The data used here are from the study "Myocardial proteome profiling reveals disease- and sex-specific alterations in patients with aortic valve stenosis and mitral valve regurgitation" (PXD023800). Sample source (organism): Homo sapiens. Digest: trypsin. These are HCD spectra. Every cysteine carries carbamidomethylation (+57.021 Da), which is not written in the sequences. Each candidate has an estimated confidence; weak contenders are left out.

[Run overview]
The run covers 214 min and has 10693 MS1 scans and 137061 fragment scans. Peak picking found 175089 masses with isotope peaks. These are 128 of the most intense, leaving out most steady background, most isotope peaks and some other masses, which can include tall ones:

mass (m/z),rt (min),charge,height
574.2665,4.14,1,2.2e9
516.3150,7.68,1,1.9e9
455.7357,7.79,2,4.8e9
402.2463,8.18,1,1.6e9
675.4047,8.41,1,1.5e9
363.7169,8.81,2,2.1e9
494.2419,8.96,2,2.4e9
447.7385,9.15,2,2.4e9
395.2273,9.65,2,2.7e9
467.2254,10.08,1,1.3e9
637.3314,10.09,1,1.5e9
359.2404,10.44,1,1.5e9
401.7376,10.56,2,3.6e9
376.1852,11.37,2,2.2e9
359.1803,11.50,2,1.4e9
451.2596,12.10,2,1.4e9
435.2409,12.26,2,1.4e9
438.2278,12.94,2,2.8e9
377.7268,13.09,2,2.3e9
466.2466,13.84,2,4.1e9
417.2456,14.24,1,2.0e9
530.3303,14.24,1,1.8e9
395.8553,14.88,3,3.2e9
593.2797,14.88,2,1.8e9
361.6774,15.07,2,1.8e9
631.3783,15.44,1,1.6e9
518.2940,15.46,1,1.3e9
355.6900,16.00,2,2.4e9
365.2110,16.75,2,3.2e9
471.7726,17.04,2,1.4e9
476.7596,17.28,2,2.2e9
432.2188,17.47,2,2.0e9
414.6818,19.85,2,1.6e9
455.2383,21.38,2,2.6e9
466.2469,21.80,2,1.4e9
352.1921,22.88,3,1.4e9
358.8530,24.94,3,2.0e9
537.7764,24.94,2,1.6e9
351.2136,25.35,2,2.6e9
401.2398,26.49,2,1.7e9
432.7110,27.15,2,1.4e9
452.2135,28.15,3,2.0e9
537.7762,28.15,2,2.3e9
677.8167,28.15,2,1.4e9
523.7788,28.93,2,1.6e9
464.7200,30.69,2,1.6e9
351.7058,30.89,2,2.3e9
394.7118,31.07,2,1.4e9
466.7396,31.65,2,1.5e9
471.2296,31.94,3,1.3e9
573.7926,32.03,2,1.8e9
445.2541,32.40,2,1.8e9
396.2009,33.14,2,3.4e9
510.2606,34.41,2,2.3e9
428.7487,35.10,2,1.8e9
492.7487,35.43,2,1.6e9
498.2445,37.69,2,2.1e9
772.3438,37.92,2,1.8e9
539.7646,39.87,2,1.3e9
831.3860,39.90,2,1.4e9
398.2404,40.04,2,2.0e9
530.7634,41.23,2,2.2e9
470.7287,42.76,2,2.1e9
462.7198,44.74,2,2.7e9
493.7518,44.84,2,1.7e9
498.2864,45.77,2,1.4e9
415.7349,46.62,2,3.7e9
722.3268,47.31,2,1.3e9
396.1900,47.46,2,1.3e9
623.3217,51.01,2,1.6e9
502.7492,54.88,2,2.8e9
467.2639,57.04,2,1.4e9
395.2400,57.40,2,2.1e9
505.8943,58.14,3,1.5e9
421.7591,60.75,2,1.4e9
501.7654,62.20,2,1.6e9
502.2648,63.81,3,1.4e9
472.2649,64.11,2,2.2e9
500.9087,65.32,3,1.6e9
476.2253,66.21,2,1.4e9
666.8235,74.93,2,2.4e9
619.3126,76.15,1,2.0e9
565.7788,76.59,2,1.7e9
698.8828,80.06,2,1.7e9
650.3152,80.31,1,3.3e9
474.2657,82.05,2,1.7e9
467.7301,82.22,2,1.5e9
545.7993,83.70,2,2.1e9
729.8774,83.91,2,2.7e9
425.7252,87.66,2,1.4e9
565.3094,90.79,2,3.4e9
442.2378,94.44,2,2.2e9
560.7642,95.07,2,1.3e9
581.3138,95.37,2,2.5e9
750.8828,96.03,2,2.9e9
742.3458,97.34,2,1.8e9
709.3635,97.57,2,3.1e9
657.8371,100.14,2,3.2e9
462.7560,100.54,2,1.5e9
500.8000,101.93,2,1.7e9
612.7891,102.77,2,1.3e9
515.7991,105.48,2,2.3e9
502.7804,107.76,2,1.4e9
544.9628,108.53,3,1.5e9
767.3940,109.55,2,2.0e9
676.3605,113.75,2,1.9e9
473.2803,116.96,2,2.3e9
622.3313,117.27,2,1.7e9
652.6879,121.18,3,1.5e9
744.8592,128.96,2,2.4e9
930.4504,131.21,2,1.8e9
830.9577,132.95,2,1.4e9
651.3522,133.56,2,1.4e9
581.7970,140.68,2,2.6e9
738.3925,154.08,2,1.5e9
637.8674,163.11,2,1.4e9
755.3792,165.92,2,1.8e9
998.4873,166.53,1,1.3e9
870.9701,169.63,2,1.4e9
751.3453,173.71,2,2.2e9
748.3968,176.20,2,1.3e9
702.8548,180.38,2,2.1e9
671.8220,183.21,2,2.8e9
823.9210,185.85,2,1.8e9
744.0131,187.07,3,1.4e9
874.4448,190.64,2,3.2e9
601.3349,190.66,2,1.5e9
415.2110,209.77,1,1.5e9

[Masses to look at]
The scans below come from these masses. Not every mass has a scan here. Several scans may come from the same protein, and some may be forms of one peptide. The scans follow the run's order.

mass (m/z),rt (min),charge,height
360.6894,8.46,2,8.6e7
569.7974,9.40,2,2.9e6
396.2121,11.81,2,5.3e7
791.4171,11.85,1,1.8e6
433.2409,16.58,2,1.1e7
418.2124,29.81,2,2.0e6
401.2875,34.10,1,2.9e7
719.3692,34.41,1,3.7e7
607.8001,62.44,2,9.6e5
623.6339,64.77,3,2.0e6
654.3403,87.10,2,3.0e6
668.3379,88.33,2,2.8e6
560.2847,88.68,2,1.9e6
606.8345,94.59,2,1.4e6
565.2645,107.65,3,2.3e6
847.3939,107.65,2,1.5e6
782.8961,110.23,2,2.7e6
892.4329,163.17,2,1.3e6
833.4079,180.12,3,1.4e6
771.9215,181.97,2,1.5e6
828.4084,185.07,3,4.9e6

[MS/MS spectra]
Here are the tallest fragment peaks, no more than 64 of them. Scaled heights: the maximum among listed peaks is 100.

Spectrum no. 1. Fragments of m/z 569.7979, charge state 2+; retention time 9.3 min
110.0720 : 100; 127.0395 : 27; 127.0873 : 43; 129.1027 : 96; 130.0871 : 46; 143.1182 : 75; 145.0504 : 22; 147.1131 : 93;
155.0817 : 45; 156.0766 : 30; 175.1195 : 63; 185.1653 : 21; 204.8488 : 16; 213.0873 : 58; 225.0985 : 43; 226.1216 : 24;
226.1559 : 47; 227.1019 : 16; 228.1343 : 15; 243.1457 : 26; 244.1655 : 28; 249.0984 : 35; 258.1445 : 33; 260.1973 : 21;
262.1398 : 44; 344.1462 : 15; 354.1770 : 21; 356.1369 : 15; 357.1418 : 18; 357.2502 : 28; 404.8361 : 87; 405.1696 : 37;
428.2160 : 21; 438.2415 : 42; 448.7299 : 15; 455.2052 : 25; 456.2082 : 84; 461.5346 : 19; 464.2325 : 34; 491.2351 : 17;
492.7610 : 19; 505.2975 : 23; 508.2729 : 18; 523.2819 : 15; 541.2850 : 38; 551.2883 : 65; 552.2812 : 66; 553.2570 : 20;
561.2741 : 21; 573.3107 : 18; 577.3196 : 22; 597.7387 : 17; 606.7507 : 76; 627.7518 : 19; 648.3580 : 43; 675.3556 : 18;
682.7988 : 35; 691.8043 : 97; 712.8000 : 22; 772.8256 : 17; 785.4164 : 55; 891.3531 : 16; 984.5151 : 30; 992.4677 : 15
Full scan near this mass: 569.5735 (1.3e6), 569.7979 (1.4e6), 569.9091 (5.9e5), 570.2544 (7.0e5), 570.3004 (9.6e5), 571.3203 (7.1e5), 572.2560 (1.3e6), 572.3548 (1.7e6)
Best hit: GPAQHAISTEK [near certain]
From: 14 kDa phosphohistidine phosphatase (PHPT1, Q9NRX4)
Peak annotations: Imm-H = 110.0720; a2 = 127.0873; y1-H2O = 129.1027; y1-NH3 = 130.0871; y1 = 147.1131; b2 = 155.0817; b3 = 226.1216; y2-H2O = 258.1445; b4 = 354.1770; y8-NH3^2+ = 448.7299; y4 = 464.2325; b5 = 491.2351; y9^2+ = 492.7610; y10^2+ = 541.2850; parent-NH3^2+ = 561.2741; y5 = 577.3196; y6 = 648.3580; b7 = 675.3556; y7 = 785.4164; y9 = 984.5151; b10 = 992.4677

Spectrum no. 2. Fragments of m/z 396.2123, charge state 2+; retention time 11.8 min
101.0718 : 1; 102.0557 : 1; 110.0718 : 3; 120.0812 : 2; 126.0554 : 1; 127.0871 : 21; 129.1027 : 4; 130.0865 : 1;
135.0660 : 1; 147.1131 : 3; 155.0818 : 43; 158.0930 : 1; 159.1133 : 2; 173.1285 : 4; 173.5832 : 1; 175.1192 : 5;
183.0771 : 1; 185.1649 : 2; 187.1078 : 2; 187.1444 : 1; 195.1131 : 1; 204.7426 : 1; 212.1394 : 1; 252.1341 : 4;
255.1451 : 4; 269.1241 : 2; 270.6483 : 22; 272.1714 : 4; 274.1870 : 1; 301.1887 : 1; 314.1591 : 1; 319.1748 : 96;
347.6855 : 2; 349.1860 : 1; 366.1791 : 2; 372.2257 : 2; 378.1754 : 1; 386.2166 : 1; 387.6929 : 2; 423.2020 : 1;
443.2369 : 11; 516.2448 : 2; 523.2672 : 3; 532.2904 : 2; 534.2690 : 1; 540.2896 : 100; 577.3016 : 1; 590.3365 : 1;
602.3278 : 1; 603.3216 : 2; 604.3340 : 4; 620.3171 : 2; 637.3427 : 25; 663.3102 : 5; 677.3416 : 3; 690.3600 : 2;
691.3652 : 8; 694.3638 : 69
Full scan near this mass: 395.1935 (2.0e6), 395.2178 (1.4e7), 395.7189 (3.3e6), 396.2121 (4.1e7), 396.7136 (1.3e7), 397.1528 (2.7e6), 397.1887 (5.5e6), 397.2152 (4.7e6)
Best hit: PGPPGNPR [very likely]
Peak annotations: a2 = 127.0871; b2 = 155.0818; y1-NH3 = 158.0930; y1 = 175.1192; int PP = 195.1131; b3 = 252.1341; y2-NH3 = 255.1451; int PGN = 269.1241; y5^2+ = 270.6483; y2 = 272.1714; y6^2+ = 319.1748; y7^2+ = 347.6855; b4 = 349.1860; int PPGN = 366.1791; y3 = 386.2166; y4 = 443.2369; y5-NH3 = 523.2672; y5 = 540.2896; y6-NH3 = 620.3171; y6 = 637.3427; y7-NH3 = 677.3416; y7 = 694.3638

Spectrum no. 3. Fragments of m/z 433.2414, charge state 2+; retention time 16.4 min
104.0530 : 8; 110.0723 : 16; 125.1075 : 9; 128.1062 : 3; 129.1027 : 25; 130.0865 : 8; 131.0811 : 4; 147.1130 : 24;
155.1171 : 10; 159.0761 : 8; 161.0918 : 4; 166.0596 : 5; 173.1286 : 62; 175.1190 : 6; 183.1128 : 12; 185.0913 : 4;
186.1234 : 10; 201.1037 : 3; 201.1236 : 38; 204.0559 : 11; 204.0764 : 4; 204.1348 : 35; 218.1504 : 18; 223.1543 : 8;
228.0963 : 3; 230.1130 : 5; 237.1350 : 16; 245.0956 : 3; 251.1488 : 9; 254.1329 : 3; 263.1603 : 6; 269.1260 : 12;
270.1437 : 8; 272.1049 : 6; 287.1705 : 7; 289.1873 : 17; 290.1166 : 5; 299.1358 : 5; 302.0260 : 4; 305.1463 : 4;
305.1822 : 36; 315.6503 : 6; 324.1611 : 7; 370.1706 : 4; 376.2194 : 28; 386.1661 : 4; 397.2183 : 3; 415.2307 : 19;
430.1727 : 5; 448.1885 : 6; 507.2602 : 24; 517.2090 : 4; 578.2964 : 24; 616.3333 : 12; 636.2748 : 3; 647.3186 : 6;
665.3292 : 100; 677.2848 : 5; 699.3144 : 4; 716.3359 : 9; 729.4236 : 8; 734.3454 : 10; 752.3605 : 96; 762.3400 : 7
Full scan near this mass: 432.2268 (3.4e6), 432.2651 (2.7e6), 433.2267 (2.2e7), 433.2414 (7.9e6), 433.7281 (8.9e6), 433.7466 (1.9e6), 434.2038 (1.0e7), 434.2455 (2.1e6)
Best hit: AKSQKM[Oxidation]R with an M+1 precursor [near certain]
From: Procollagen galactosyltransferase 1 (COLGALT1, Q8NBJ5)
Peak annotations: Imm-M = 104.0530; y1 = 175.1190; b2-NH3 = 183.1128; b5-H2O^2+ = 263.1603; b3-NH3 = 270.1437; b3 = 287.1705; y5-H2O^2+ = 324.1611; y6^2+ = 397.2183; b4 = 415.2307; y4 = 578.2964; y5-H2O = 647.3186; y5 = 665.3292

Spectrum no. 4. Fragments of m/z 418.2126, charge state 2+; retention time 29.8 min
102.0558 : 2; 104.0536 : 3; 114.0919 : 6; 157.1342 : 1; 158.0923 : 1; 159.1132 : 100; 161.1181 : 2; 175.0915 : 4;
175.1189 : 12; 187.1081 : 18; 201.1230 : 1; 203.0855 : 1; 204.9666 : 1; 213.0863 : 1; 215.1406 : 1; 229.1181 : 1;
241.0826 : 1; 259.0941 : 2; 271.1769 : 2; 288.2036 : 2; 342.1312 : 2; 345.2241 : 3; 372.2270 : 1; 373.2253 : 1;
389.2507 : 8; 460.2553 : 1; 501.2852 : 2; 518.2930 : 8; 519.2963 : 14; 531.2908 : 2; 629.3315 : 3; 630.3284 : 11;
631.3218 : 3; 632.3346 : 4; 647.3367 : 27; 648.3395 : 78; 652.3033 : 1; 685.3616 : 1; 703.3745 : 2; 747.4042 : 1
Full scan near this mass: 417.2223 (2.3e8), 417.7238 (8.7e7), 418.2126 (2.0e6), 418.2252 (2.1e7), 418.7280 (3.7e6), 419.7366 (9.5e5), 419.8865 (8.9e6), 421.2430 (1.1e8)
Best hit: TSEETIR [near certain]
From: Transmembrane channel-like protein 7 (TMC7, Q7Z402)
Peak annotations: Imm-E = 102.0558; y1-NH3 = 158.0923; y1 = 175.1189; y2-NH3 = 271.1769; y2 = 288.2036; y3-NH3 = 372.2270; y3 = 389.2507; y4 = 518.2930; y5-H2O = 629.3315; y5 = 647.3367

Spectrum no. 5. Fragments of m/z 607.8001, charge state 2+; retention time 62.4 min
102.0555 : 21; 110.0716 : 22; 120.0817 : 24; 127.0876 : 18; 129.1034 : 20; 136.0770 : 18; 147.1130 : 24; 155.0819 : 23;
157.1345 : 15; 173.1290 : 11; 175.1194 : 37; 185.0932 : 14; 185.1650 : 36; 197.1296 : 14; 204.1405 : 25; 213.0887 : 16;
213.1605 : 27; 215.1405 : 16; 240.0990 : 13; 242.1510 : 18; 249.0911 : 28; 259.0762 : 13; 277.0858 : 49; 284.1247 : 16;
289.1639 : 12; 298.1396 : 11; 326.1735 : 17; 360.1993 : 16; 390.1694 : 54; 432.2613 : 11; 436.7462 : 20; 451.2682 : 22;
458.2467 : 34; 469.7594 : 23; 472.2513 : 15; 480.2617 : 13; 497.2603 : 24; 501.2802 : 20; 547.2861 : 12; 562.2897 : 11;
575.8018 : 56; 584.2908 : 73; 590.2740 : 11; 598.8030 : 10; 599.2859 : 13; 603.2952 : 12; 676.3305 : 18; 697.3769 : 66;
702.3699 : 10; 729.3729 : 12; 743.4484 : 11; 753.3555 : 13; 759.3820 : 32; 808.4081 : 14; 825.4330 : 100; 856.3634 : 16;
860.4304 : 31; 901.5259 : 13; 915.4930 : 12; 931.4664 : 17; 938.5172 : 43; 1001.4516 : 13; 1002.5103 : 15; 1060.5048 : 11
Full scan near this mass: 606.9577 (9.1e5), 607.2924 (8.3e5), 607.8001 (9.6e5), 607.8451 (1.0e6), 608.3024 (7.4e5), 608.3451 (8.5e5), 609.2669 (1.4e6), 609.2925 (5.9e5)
Best hit: GPEATGVMPEAR [very likely]
From: EH domain-binding protein 1-like protein 1 (EHBP1L1, Q8N3D4)
Peak annotations: Imm-E = 102.0555; a2 = 127.0876; b2 = 155.0819; y1 = 175.1194; b3 = 284.1247; y4 = 472.2513; parent-NH3^2+ = 599.2859; y5 = 603.2952; y7 = 759.3820; y8 = 860.4304; y9 = 931.4664; y10 = 1060.5048

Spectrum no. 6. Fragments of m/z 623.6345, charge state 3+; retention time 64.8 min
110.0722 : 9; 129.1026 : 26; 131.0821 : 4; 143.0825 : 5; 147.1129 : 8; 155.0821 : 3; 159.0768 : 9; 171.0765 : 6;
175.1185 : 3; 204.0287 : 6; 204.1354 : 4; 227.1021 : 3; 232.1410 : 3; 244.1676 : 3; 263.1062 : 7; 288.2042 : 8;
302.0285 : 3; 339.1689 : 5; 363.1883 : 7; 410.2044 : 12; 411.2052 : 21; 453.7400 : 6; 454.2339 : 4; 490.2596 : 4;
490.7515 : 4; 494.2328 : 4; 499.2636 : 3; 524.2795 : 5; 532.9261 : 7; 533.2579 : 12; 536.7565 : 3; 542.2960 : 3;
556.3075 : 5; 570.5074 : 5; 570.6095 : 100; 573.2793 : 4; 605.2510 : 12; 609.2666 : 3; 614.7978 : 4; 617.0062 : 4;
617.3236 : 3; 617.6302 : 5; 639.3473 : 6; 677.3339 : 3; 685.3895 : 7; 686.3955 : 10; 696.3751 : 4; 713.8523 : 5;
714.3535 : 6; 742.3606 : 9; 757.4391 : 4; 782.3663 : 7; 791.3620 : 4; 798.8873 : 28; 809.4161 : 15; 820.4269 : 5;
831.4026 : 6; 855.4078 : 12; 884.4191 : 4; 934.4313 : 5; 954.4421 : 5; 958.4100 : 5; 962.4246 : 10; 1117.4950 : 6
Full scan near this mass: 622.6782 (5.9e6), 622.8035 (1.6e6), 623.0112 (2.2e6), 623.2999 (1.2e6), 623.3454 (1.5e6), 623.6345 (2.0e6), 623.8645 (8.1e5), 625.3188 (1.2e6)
Best hit: unassigned

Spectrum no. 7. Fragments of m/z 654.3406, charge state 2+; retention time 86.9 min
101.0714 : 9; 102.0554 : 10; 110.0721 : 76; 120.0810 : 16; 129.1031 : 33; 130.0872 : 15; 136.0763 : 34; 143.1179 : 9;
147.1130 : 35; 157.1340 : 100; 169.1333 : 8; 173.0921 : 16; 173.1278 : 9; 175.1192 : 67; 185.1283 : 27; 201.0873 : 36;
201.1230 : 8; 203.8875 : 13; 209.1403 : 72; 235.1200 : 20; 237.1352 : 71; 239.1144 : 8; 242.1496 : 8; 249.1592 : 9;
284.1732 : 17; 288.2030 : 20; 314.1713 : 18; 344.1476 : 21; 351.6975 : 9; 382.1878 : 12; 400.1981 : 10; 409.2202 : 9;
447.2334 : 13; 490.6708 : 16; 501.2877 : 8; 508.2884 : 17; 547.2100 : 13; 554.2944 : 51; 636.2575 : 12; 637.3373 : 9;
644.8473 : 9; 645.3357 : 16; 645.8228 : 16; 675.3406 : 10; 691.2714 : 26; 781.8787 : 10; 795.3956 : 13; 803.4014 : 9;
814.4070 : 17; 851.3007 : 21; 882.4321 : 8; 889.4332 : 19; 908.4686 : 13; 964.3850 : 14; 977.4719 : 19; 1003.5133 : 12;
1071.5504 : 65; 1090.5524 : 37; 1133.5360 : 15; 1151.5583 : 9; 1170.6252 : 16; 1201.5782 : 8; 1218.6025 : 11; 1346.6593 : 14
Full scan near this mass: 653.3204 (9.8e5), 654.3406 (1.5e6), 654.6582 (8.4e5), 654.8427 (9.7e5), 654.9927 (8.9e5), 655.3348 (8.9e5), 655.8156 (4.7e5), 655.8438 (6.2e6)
Best hit: HVYLSGINSW[Trp->Kynurenin]K [likely]
From: Carnitine O-palmitoyltransferase 1, muscle isoform (CPT1B, Q92523), if the peptide is right
Peak annotations: Imm-H = 110.0721; y1-H2O = 129.1031; y1-NH3 = 130.0872; Imm-Y = 136.0763; y1 = 147.1130; a2 = 209.1403; b2 = 237.1352; b3-H2O = 382.1878; b3 = 400.1981; parent-H2O^2+ = 645.3357; parent-NH3^2+ = 645.8228; y7 = 795.3956; y9 = 1071.5504; y10 = 1170.6252

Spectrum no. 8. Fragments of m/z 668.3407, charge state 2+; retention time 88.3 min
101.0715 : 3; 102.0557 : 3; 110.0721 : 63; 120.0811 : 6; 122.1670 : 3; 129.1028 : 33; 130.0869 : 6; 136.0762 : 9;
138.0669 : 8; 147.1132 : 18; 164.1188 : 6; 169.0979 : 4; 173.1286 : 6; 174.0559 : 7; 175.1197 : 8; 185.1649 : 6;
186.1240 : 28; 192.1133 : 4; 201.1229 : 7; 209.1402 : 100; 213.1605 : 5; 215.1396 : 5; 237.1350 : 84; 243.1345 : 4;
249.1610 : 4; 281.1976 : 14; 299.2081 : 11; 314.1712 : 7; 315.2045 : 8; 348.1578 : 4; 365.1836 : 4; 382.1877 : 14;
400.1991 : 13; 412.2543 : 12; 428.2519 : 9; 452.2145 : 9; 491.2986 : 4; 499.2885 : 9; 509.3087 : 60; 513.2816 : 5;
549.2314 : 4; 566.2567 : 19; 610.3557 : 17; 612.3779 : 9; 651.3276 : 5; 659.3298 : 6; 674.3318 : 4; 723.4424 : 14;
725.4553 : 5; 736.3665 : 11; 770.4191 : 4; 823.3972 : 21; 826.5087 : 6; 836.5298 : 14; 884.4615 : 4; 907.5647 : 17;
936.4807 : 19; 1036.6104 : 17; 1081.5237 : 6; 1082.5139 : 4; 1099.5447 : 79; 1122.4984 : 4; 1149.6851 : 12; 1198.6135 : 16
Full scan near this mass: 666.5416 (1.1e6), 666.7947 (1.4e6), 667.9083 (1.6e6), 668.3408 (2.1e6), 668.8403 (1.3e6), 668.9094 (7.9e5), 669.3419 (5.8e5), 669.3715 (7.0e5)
Best hit: HVYLSGINSW[Dioxidation]K [very likely]
From: Carnitine O-palmitoyltransferase 1, muscle isoform (CPT1B, Q92523)
Peak annotations: Imm-H = 110.0721; y1-H2O = 129.1028; y1-NH3 = 130.0869; Imm-Y = 136.0762; y1 = 147.1132; int LS-CO = 173.1286; int LS = 201.1229; a2 = 209.1402; b2 = 237.1350; y2-NH3 = 348.1578; y2 = 365.1836; b3-H2O = 382.1877; b3 = 400.1991; y3 = 452.2145; b4 = 513.2816; y4-NH3 = 549.2314; y4 = 566.2567; parent-H2O^2+ = 659.3298; y6 = 736.3665; b7 = 770.4191; y7 = 823.3972; b8 = 884.4615; y8 = 936.4807; y9-NH3 = 1082.5139; y9 = 1099.5447; y10 = 1198.6135

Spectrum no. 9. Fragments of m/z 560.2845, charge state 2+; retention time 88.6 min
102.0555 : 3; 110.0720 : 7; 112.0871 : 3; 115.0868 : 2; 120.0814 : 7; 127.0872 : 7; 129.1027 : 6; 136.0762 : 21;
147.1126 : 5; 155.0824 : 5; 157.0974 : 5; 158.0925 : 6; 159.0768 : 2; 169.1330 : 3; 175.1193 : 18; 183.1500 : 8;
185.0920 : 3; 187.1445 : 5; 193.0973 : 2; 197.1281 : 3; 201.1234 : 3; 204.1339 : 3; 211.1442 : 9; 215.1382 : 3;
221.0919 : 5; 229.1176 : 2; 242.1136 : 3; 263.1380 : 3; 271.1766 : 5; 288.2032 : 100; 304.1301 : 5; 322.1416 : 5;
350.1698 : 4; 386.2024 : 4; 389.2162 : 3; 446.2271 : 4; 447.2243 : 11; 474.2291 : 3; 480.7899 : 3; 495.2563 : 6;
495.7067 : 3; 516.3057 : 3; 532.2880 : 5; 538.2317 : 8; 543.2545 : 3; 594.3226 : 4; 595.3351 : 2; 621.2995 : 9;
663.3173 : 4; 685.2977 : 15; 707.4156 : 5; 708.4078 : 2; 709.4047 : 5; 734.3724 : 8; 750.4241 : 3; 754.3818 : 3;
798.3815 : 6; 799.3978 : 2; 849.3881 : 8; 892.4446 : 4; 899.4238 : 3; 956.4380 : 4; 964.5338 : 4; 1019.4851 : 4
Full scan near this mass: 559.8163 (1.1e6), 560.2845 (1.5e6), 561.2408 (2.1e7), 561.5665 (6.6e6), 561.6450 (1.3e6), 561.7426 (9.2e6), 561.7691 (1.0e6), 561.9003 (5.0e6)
Best hit: VEHIEW[Trp->Kynurenin]FR [toss-up]
From: Small ribosomal subunit protein mS31 (MRPS31, Q92665), if the peptide is right
Peak annotations: Imm-E = 102.0555; Imm-H = 110.0720; Imm-R-NH3 = 112.0871; Imm-F = 120.0814; y1-NH3 = 158.0925; y1 = 175.1193; a2 = 201.1234; b2 = 229.1176; y6^2+ = 446.2271; y5 = 754.3818; b6 = 798.3815

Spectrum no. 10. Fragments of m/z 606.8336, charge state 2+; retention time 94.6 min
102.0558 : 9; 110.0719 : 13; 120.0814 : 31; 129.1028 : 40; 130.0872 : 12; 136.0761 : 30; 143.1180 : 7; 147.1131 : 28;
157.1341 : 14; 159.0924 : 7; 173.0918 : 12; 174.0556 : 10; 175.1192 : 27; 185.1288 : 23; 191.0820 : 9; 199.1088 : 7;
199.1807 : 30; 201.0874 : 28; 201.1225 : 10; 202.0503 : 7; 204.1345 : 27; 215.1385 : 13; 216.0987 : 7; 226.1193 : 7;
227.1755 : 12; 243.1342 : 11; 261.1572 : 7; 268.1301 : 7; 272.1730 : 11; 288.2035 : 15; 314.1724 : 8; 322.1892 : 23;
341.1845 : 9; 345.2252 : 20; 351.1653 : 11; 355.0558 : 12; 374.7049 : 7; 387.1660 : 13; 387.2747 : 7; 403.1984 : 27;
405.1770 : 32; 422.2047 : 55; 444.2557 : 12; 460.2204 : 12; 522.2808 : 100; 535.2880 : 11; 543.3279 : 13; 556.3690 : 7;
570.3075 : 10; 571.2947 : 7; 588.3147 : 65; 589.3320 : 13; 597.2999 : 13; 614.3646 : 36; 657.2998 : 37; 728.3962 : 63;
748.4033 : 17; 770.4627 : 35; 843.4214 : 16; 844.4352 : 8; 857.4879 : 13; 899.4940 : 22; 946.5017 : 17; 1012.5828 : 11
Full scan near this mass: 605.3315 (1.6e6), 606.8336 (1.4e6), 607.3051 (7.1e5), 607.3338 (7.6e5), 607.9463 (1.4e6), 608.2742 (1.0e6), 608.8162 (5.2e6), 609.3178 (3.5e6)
Best hit: AELEGVAVTAPR [near certain]
From: Coiled-coil domain-containing protein 9 (CCDC9, Q9Y3X0)
Peak annotations: Imm-E = 102.0558; a2 = 173.0918; y1 = 175.1192; b2 = 201.0874; y2 = 272.1730; b3 = 314.1724; y4 = 444.2557; y5 = 543.3279; y6 = 614.3646; y8 = 770.4627; y9 = 899.4940; y10 = 1012.5828

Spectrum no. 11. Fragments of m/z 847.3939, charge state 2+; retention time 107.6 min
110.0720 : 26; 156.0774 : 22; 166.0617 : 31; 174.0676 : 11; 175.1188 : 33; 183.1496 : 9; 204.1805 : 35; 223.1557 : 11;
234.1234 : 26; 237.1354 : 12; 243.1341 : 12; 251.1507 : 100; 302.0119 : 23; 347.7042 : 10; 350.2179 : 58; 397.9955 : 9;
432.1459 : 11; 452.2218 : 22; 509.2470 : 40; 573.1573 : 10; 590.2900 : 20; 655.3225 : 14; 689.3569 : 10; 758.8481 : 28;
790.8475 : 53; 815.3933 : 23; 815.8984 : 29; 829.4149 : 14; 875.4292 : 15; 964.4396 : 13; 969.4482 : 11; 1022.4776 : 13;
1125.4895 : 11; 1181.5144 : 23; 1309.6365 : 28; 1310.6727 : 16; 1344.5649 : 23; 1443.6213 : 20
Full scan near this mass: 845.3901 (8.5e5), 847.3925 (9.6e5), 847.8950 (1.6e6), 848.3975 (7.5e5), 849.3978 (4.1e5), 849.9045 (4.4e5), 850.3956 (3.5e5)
Best hit: IHVYGYSMAYGPAQH [near certain]
From: 14 kDa phosphohistidine phosphatase (PHPT1, Q9NRX4)
Peak annotations: Imm-H = 110.0720; y1 = 156.0774; a2 = 223.1557; int HV = 237.1354; b2 = 251.1507; b3 = 350.2179; y4 = 452.2218; y5 = 509.2470; y14^2+ = 790.8475; b9 = 1022.4776; y11 = 1181.5144; y12 = 1344.5649; y13 = 1443.6213

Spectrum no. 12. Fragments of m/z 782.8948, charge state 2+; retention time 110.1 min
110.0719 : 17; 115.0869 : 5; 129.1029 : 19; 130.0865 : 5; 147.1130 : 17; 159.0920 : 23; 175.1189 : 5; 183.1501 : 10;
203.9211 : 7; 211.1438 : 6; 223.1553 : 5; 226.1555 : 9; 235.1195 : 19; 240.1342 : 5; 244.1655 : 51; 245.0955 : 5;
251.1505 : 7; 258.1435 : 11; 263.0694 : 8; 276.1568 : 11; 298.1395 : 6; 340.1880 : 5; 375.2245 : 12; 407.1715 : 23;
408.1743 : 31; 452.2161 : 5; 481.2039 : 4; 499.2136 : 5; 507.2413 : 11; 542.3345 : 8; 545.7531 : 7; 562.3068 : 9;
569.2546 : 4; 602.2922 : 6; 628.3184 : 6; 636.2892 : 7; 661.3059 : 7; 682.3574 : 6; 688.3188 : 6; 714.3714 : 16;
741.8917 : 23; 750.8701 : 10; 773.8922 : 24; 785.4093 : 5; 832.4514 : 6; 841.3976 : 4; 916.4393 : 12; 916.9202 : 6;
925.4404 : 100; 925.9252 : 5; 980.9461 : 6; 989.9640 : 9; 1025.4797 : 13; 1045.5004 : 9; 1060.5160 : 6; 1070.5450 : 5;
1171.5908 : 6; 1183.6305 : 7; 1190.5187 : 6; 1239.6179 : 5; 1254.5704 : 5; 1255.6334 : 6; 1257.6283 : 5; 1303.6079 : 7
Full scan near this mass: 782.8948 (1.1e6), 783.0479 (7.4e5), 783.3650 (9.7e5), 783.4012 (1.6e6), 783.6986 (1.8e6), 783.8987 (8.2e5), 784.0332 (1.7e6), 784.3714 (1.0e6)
Best hit: HPM[Oxidation]LYSFQTSLPK [near certain]
From: Carnitine O-palmitoyltransferase 1, muscle isoform (CPT1B, Q92523)
Peak annotations: Imm-H = 110.0719; y1-H2O = 129.1029; y1-NH3 = 130.0865; y1 = 147.1130; y2-H2O = 226.1555; b2 = 235.1195; y2 = 244.1655; b11^2+ = 661.3059; y12^2+ = 714.3714; parent-H2O^2+ = 773.8922; y9 = 1070.5450; y10 = 1183.6305; b10-H2O = 1190.5187; b11-CH4SO = 1257.6283; b11-H2O = 1303.6079

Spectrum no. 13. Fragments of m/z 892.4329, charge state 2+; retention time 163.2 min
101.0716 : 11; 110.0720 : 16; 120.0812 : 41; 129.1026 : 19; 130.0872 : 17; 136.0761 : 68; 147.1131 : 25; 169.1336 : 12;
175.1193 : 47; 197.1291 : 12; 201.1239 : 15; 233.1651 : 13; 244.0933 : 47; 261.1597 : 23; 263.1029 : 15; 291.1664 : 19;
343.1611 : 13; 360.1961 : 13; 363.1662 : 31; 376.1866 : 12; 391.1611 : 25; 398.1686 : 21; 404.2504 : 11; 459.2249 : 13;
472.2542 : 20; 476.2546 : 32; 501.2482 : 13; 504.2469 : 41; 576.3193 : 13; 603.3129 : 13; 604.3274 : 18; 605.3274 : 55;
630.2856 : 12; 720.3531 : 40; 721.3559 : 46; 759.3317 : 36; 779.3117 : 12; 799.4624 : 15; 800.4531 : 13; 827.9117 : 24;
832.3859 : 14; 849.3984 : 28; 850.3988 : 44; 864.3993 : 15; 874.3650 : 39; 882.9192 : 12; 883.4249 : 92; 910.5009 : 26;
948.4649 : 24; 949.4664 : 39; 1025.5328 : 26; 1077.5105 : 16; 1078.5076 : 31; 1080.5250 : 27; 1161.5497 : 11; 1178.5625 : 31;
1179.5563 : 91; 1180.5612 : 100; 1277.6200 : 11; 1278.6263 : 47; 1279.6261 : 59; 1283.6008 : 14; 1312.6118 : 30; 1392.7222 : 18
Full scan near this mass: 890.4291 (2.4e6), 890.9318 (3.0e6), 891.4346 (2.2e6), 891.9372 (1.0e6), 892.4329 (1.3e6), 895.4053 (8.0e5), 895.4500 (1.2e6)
Best hit: ESVRPLLDDEEYYR [near certain]
From: Carnitine O-palmitoyltransferase 1, muscle isoform (CPT1B, Q92523)
Peak annotations: Imm-Y = 136.0761; y1 = 175.1193; b4 = 472.2542; y3 = 501.2482; y4 = 630.2856; y5 = 759.3317; y13^2+ = 827.9117; y6 = 874.3650; parent-H2O^2+ = 883.4249; b8 = 910.5009; b9 = 1025.5328; b11 = 1283.6008; y10 = 1312.6118

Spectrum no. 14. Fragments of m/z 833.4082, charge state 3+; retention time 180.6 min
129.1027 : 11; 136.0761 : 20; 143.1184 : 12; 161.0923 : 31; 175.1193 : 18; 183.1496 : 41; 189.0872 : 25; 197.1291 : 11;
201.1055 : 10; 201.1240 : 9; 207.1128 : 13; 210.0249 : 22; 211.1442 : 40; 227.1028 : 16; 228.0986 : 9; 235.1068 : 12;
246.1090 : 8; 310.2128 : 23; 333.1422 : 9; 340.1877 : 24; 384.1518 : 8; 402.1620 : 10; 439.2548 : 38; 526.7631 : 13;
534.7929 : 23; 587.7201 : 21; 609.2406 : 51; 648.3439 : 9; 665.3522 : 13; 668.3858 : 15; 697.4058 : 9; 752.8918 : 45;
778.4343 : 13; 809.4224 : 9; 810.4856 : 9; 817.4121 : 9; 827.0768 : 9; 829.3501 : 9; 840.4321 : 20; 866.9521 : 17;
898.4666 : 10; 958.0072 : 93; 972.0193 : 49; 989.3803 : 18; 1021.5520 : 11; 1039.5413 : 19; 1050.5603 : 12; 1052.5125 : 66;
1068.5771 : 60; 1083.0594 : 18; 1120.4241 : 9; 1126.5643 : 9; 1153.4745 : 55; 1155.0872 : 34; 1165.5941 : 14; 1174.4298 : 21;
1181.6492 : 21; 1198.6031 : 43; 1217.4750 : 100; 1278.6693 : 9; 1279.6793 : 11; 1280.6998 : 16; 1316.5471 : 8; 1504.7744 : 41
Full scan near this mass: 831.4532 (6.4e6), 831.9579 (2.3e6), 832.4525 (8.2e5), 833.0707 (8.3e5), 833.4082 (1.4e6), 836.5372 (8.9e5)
Best hit: EEIKPVMALGIVPMCSYQM[Oxidation]ER with an M+1 precursor [very likely]
From: Carnitine O-palmitoyltransferase 1, muscle isoform (CPT1B, Q92523)
Peak annotations: Imm-Y = 136.0761; y1 = 175.1193; int IVP = 310.2128; b6-NH3^2+ = 340.1877; b10^2+ = 534.7929; y9^2+ = 609.2406; b7-H2O = 809.4224; y6 = 829.3501; b8 = 898.4666; y7 = 989.3803; b10-H2O = 1050.5603; b10 = 1068.5771; y8 = 1120.4241; y9-CH4SO = 1153.4745; b11 = 1181.6492; y9 = 1217.4750; y10 = 1316.5471

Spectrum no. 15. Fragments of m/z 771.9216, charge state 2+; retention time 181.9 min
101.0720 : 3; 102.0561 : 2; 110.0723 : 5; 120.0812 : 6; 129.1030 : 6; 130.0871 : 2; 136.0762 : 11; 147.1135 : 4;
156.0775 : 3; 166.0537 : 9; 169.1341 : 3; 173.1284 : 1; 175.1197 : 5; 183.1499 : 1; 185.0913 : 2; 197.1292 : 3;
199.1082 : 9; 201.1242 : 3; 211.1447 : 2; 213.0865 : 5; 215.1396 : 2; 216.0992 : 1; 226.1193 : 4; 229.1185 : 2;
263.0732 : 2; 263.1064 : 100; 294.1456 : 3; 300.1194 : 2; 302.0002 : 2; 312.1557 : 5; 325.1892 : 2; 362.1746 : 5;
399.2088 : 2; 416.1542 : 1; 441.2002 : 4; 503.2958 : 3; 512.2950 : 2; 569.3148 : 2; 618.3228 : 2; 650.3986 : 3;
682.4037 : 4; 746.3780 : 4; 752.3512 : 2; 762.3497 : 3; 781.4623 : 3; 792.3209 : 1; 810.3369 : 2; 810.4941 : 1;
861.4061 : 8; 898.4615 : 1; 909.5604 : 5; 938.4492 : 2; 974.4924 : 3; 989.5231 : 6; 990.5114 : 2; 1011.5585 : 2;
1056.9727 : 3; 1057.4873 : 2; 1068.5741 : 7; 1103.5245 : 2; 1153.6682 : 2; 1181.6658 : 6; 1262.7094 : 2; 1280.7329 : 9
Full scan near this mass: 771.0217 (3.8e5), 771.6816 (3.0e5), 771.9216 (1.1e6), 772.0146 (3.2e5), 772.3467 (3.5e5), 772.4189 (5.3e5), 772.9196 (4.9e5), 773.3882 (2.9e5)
Best hit: EEIKPVMALGIVPM[Oxidation] [toss-up] / EEIKPVMALGIVP[Oxidation]M [long shot]
From: Carnitine O-palmitoyltransferase 1, muscle isoform (CPT1B, Q92523), if the peptide is right
Peak annotations for the first candidate: a1 = 102.0561; y1 = 166.0537; int PV-CO = 169.1341; int PV = 197.1292; y2-CH4SO = 199.1082; y2 = 263.1064; y3 = 362.1746; int PVMA = 399.2088; int PVMAL = 512.2950; int PVMALG = 569.3148; b8 = 898.4615; b9 = 1011.5585; b10 = 1068.5741; a11 = 1153.6682; b11 = 1181.6658; b12-H2O = 1262.7094; b12 = 1280.7329

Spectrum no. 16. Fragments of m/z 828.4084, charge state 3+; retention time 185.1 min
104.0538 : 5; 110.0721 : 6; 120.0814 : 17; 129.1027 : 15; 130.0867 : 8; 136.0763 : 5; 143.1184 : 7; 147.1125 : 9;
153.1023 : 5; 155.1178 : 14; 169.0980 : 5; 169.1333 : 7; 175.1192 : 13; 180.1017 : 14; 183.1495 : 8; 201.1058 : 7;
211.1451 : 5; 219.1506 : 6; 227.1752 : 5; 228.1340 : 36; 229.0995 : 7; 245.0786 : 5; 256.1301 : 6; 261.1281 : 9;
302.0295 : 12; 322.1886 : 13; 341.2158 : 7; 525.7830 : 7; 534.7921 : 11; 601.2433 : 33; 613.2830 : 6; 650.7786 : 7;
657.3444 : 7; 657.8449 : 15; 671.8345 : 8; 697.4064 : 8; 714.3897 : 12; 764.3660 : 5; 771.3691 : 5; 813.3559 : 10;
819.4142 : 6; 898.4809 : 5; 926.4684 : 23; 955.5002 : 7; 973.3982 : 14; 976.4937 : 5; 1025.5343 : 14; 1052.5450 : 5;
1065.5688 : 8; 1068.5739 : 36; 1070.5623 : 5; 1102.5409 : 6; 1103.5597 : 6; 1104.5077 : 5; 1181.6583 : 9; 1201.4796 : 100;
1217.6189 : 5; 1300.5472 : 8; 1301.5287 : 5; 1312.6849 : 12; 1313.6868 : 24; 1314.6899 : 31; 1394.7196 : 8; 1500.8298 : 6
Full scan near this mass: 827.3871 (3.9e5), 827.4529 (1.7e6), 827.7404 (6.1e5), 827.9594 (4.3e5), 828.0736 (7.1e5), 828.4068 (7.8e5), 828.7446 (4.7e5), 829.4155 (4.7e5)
Best hit: EEIKPVMALGIVPMCSYQMER with an M+2 precursor [very likely]
From: Carnitine O-palmitoyltransferase 1, muscle isoform (CPT1B, Q92523)
Peak annotations: Imm-M = 104.0538; Imm-Y = 136.0763; y1 = 175.1192; b10-H2O^2+ = 525.7830; b10^2+ = 534.7921; y9^2+ = 601.2433; y10^2+ = 650.7786; y6 = 813.3559; b10 = 1068.5739; b11 = 1181.6583; y9 = 1201.4796; y10 = 1300.5472

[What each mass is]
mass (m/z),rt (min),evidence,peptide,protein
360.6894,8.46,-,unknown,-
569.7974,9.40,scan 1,GPAQHAISTEK,PHPT1
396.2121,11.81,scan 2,PGPPGNPR,-
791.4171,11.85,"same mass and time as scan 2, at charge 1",PGPPGNPR,-
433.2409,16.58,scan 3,AKSQKM[Oxidation]R with an M+1 precursor,COLGALT1
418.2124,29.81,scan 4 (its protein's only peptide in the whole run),TSEETIR,TMC7 (rests on one peptide)
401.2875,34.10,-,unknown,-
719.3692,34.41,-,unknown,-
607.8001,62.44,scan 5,GPEATGVMPEAR,EHBP1L1
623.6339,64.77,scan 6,unknown,-
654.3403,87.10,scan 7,HVYLSGINSW[Trp->Kynurenin]K (uncertain),"CPT1B, if the peptide is right"
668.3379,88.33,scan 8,HVYLSGINSW[Dioxidation]K,CPT1B
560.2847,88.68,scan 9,VEHIEW[Trp->Kynurenin]FR (only a guess),"MRPS31, if the peptide is right"
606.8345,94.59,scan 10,AELEGVAVTAPR,CCDC9
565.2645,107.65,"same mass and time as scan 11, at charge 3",IHVYGYSMAYGPAQH,PHPT1
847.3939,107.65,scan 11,IHVYGYSMAYGPAQH,PHPT1
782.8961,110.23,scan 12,HPM[Oxidation]LYSFQTSLPK,CPT1B
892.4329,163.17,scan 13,ESVRPLLDDEEYYR,CPT1B
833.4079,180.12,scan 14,EEIKPVMALGIVPMCSYQM[Oxidation]ER with an M+1 precursor,CPT1B
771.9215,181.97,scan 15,EEIKPVMALGIVPM[Oxidation] (only a guess),"CPT1B, if the peptide is right"
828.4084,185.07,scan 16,EEIKPVMALGIVPMCSYQMER with an M+2 precursor,CPT1B

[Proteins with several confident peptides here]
- Scans 1 and 11: 2 peptides of 14 kDa phosphohistidine phosphatase (PHPT1, Q9NRX4). These scans cover residues 88-108 of its 125 residues.
- Scans 8, 12, 13, 14 and 16: 4 peptides of Carnitine O-palmitoyltransferase 1, muscle isoform (CPT1B, Q92523). These scans cover residues 30-40, 163-175, 190-203 and 291-311 of its 772 residues. Scans 7 and 15 may belong here too.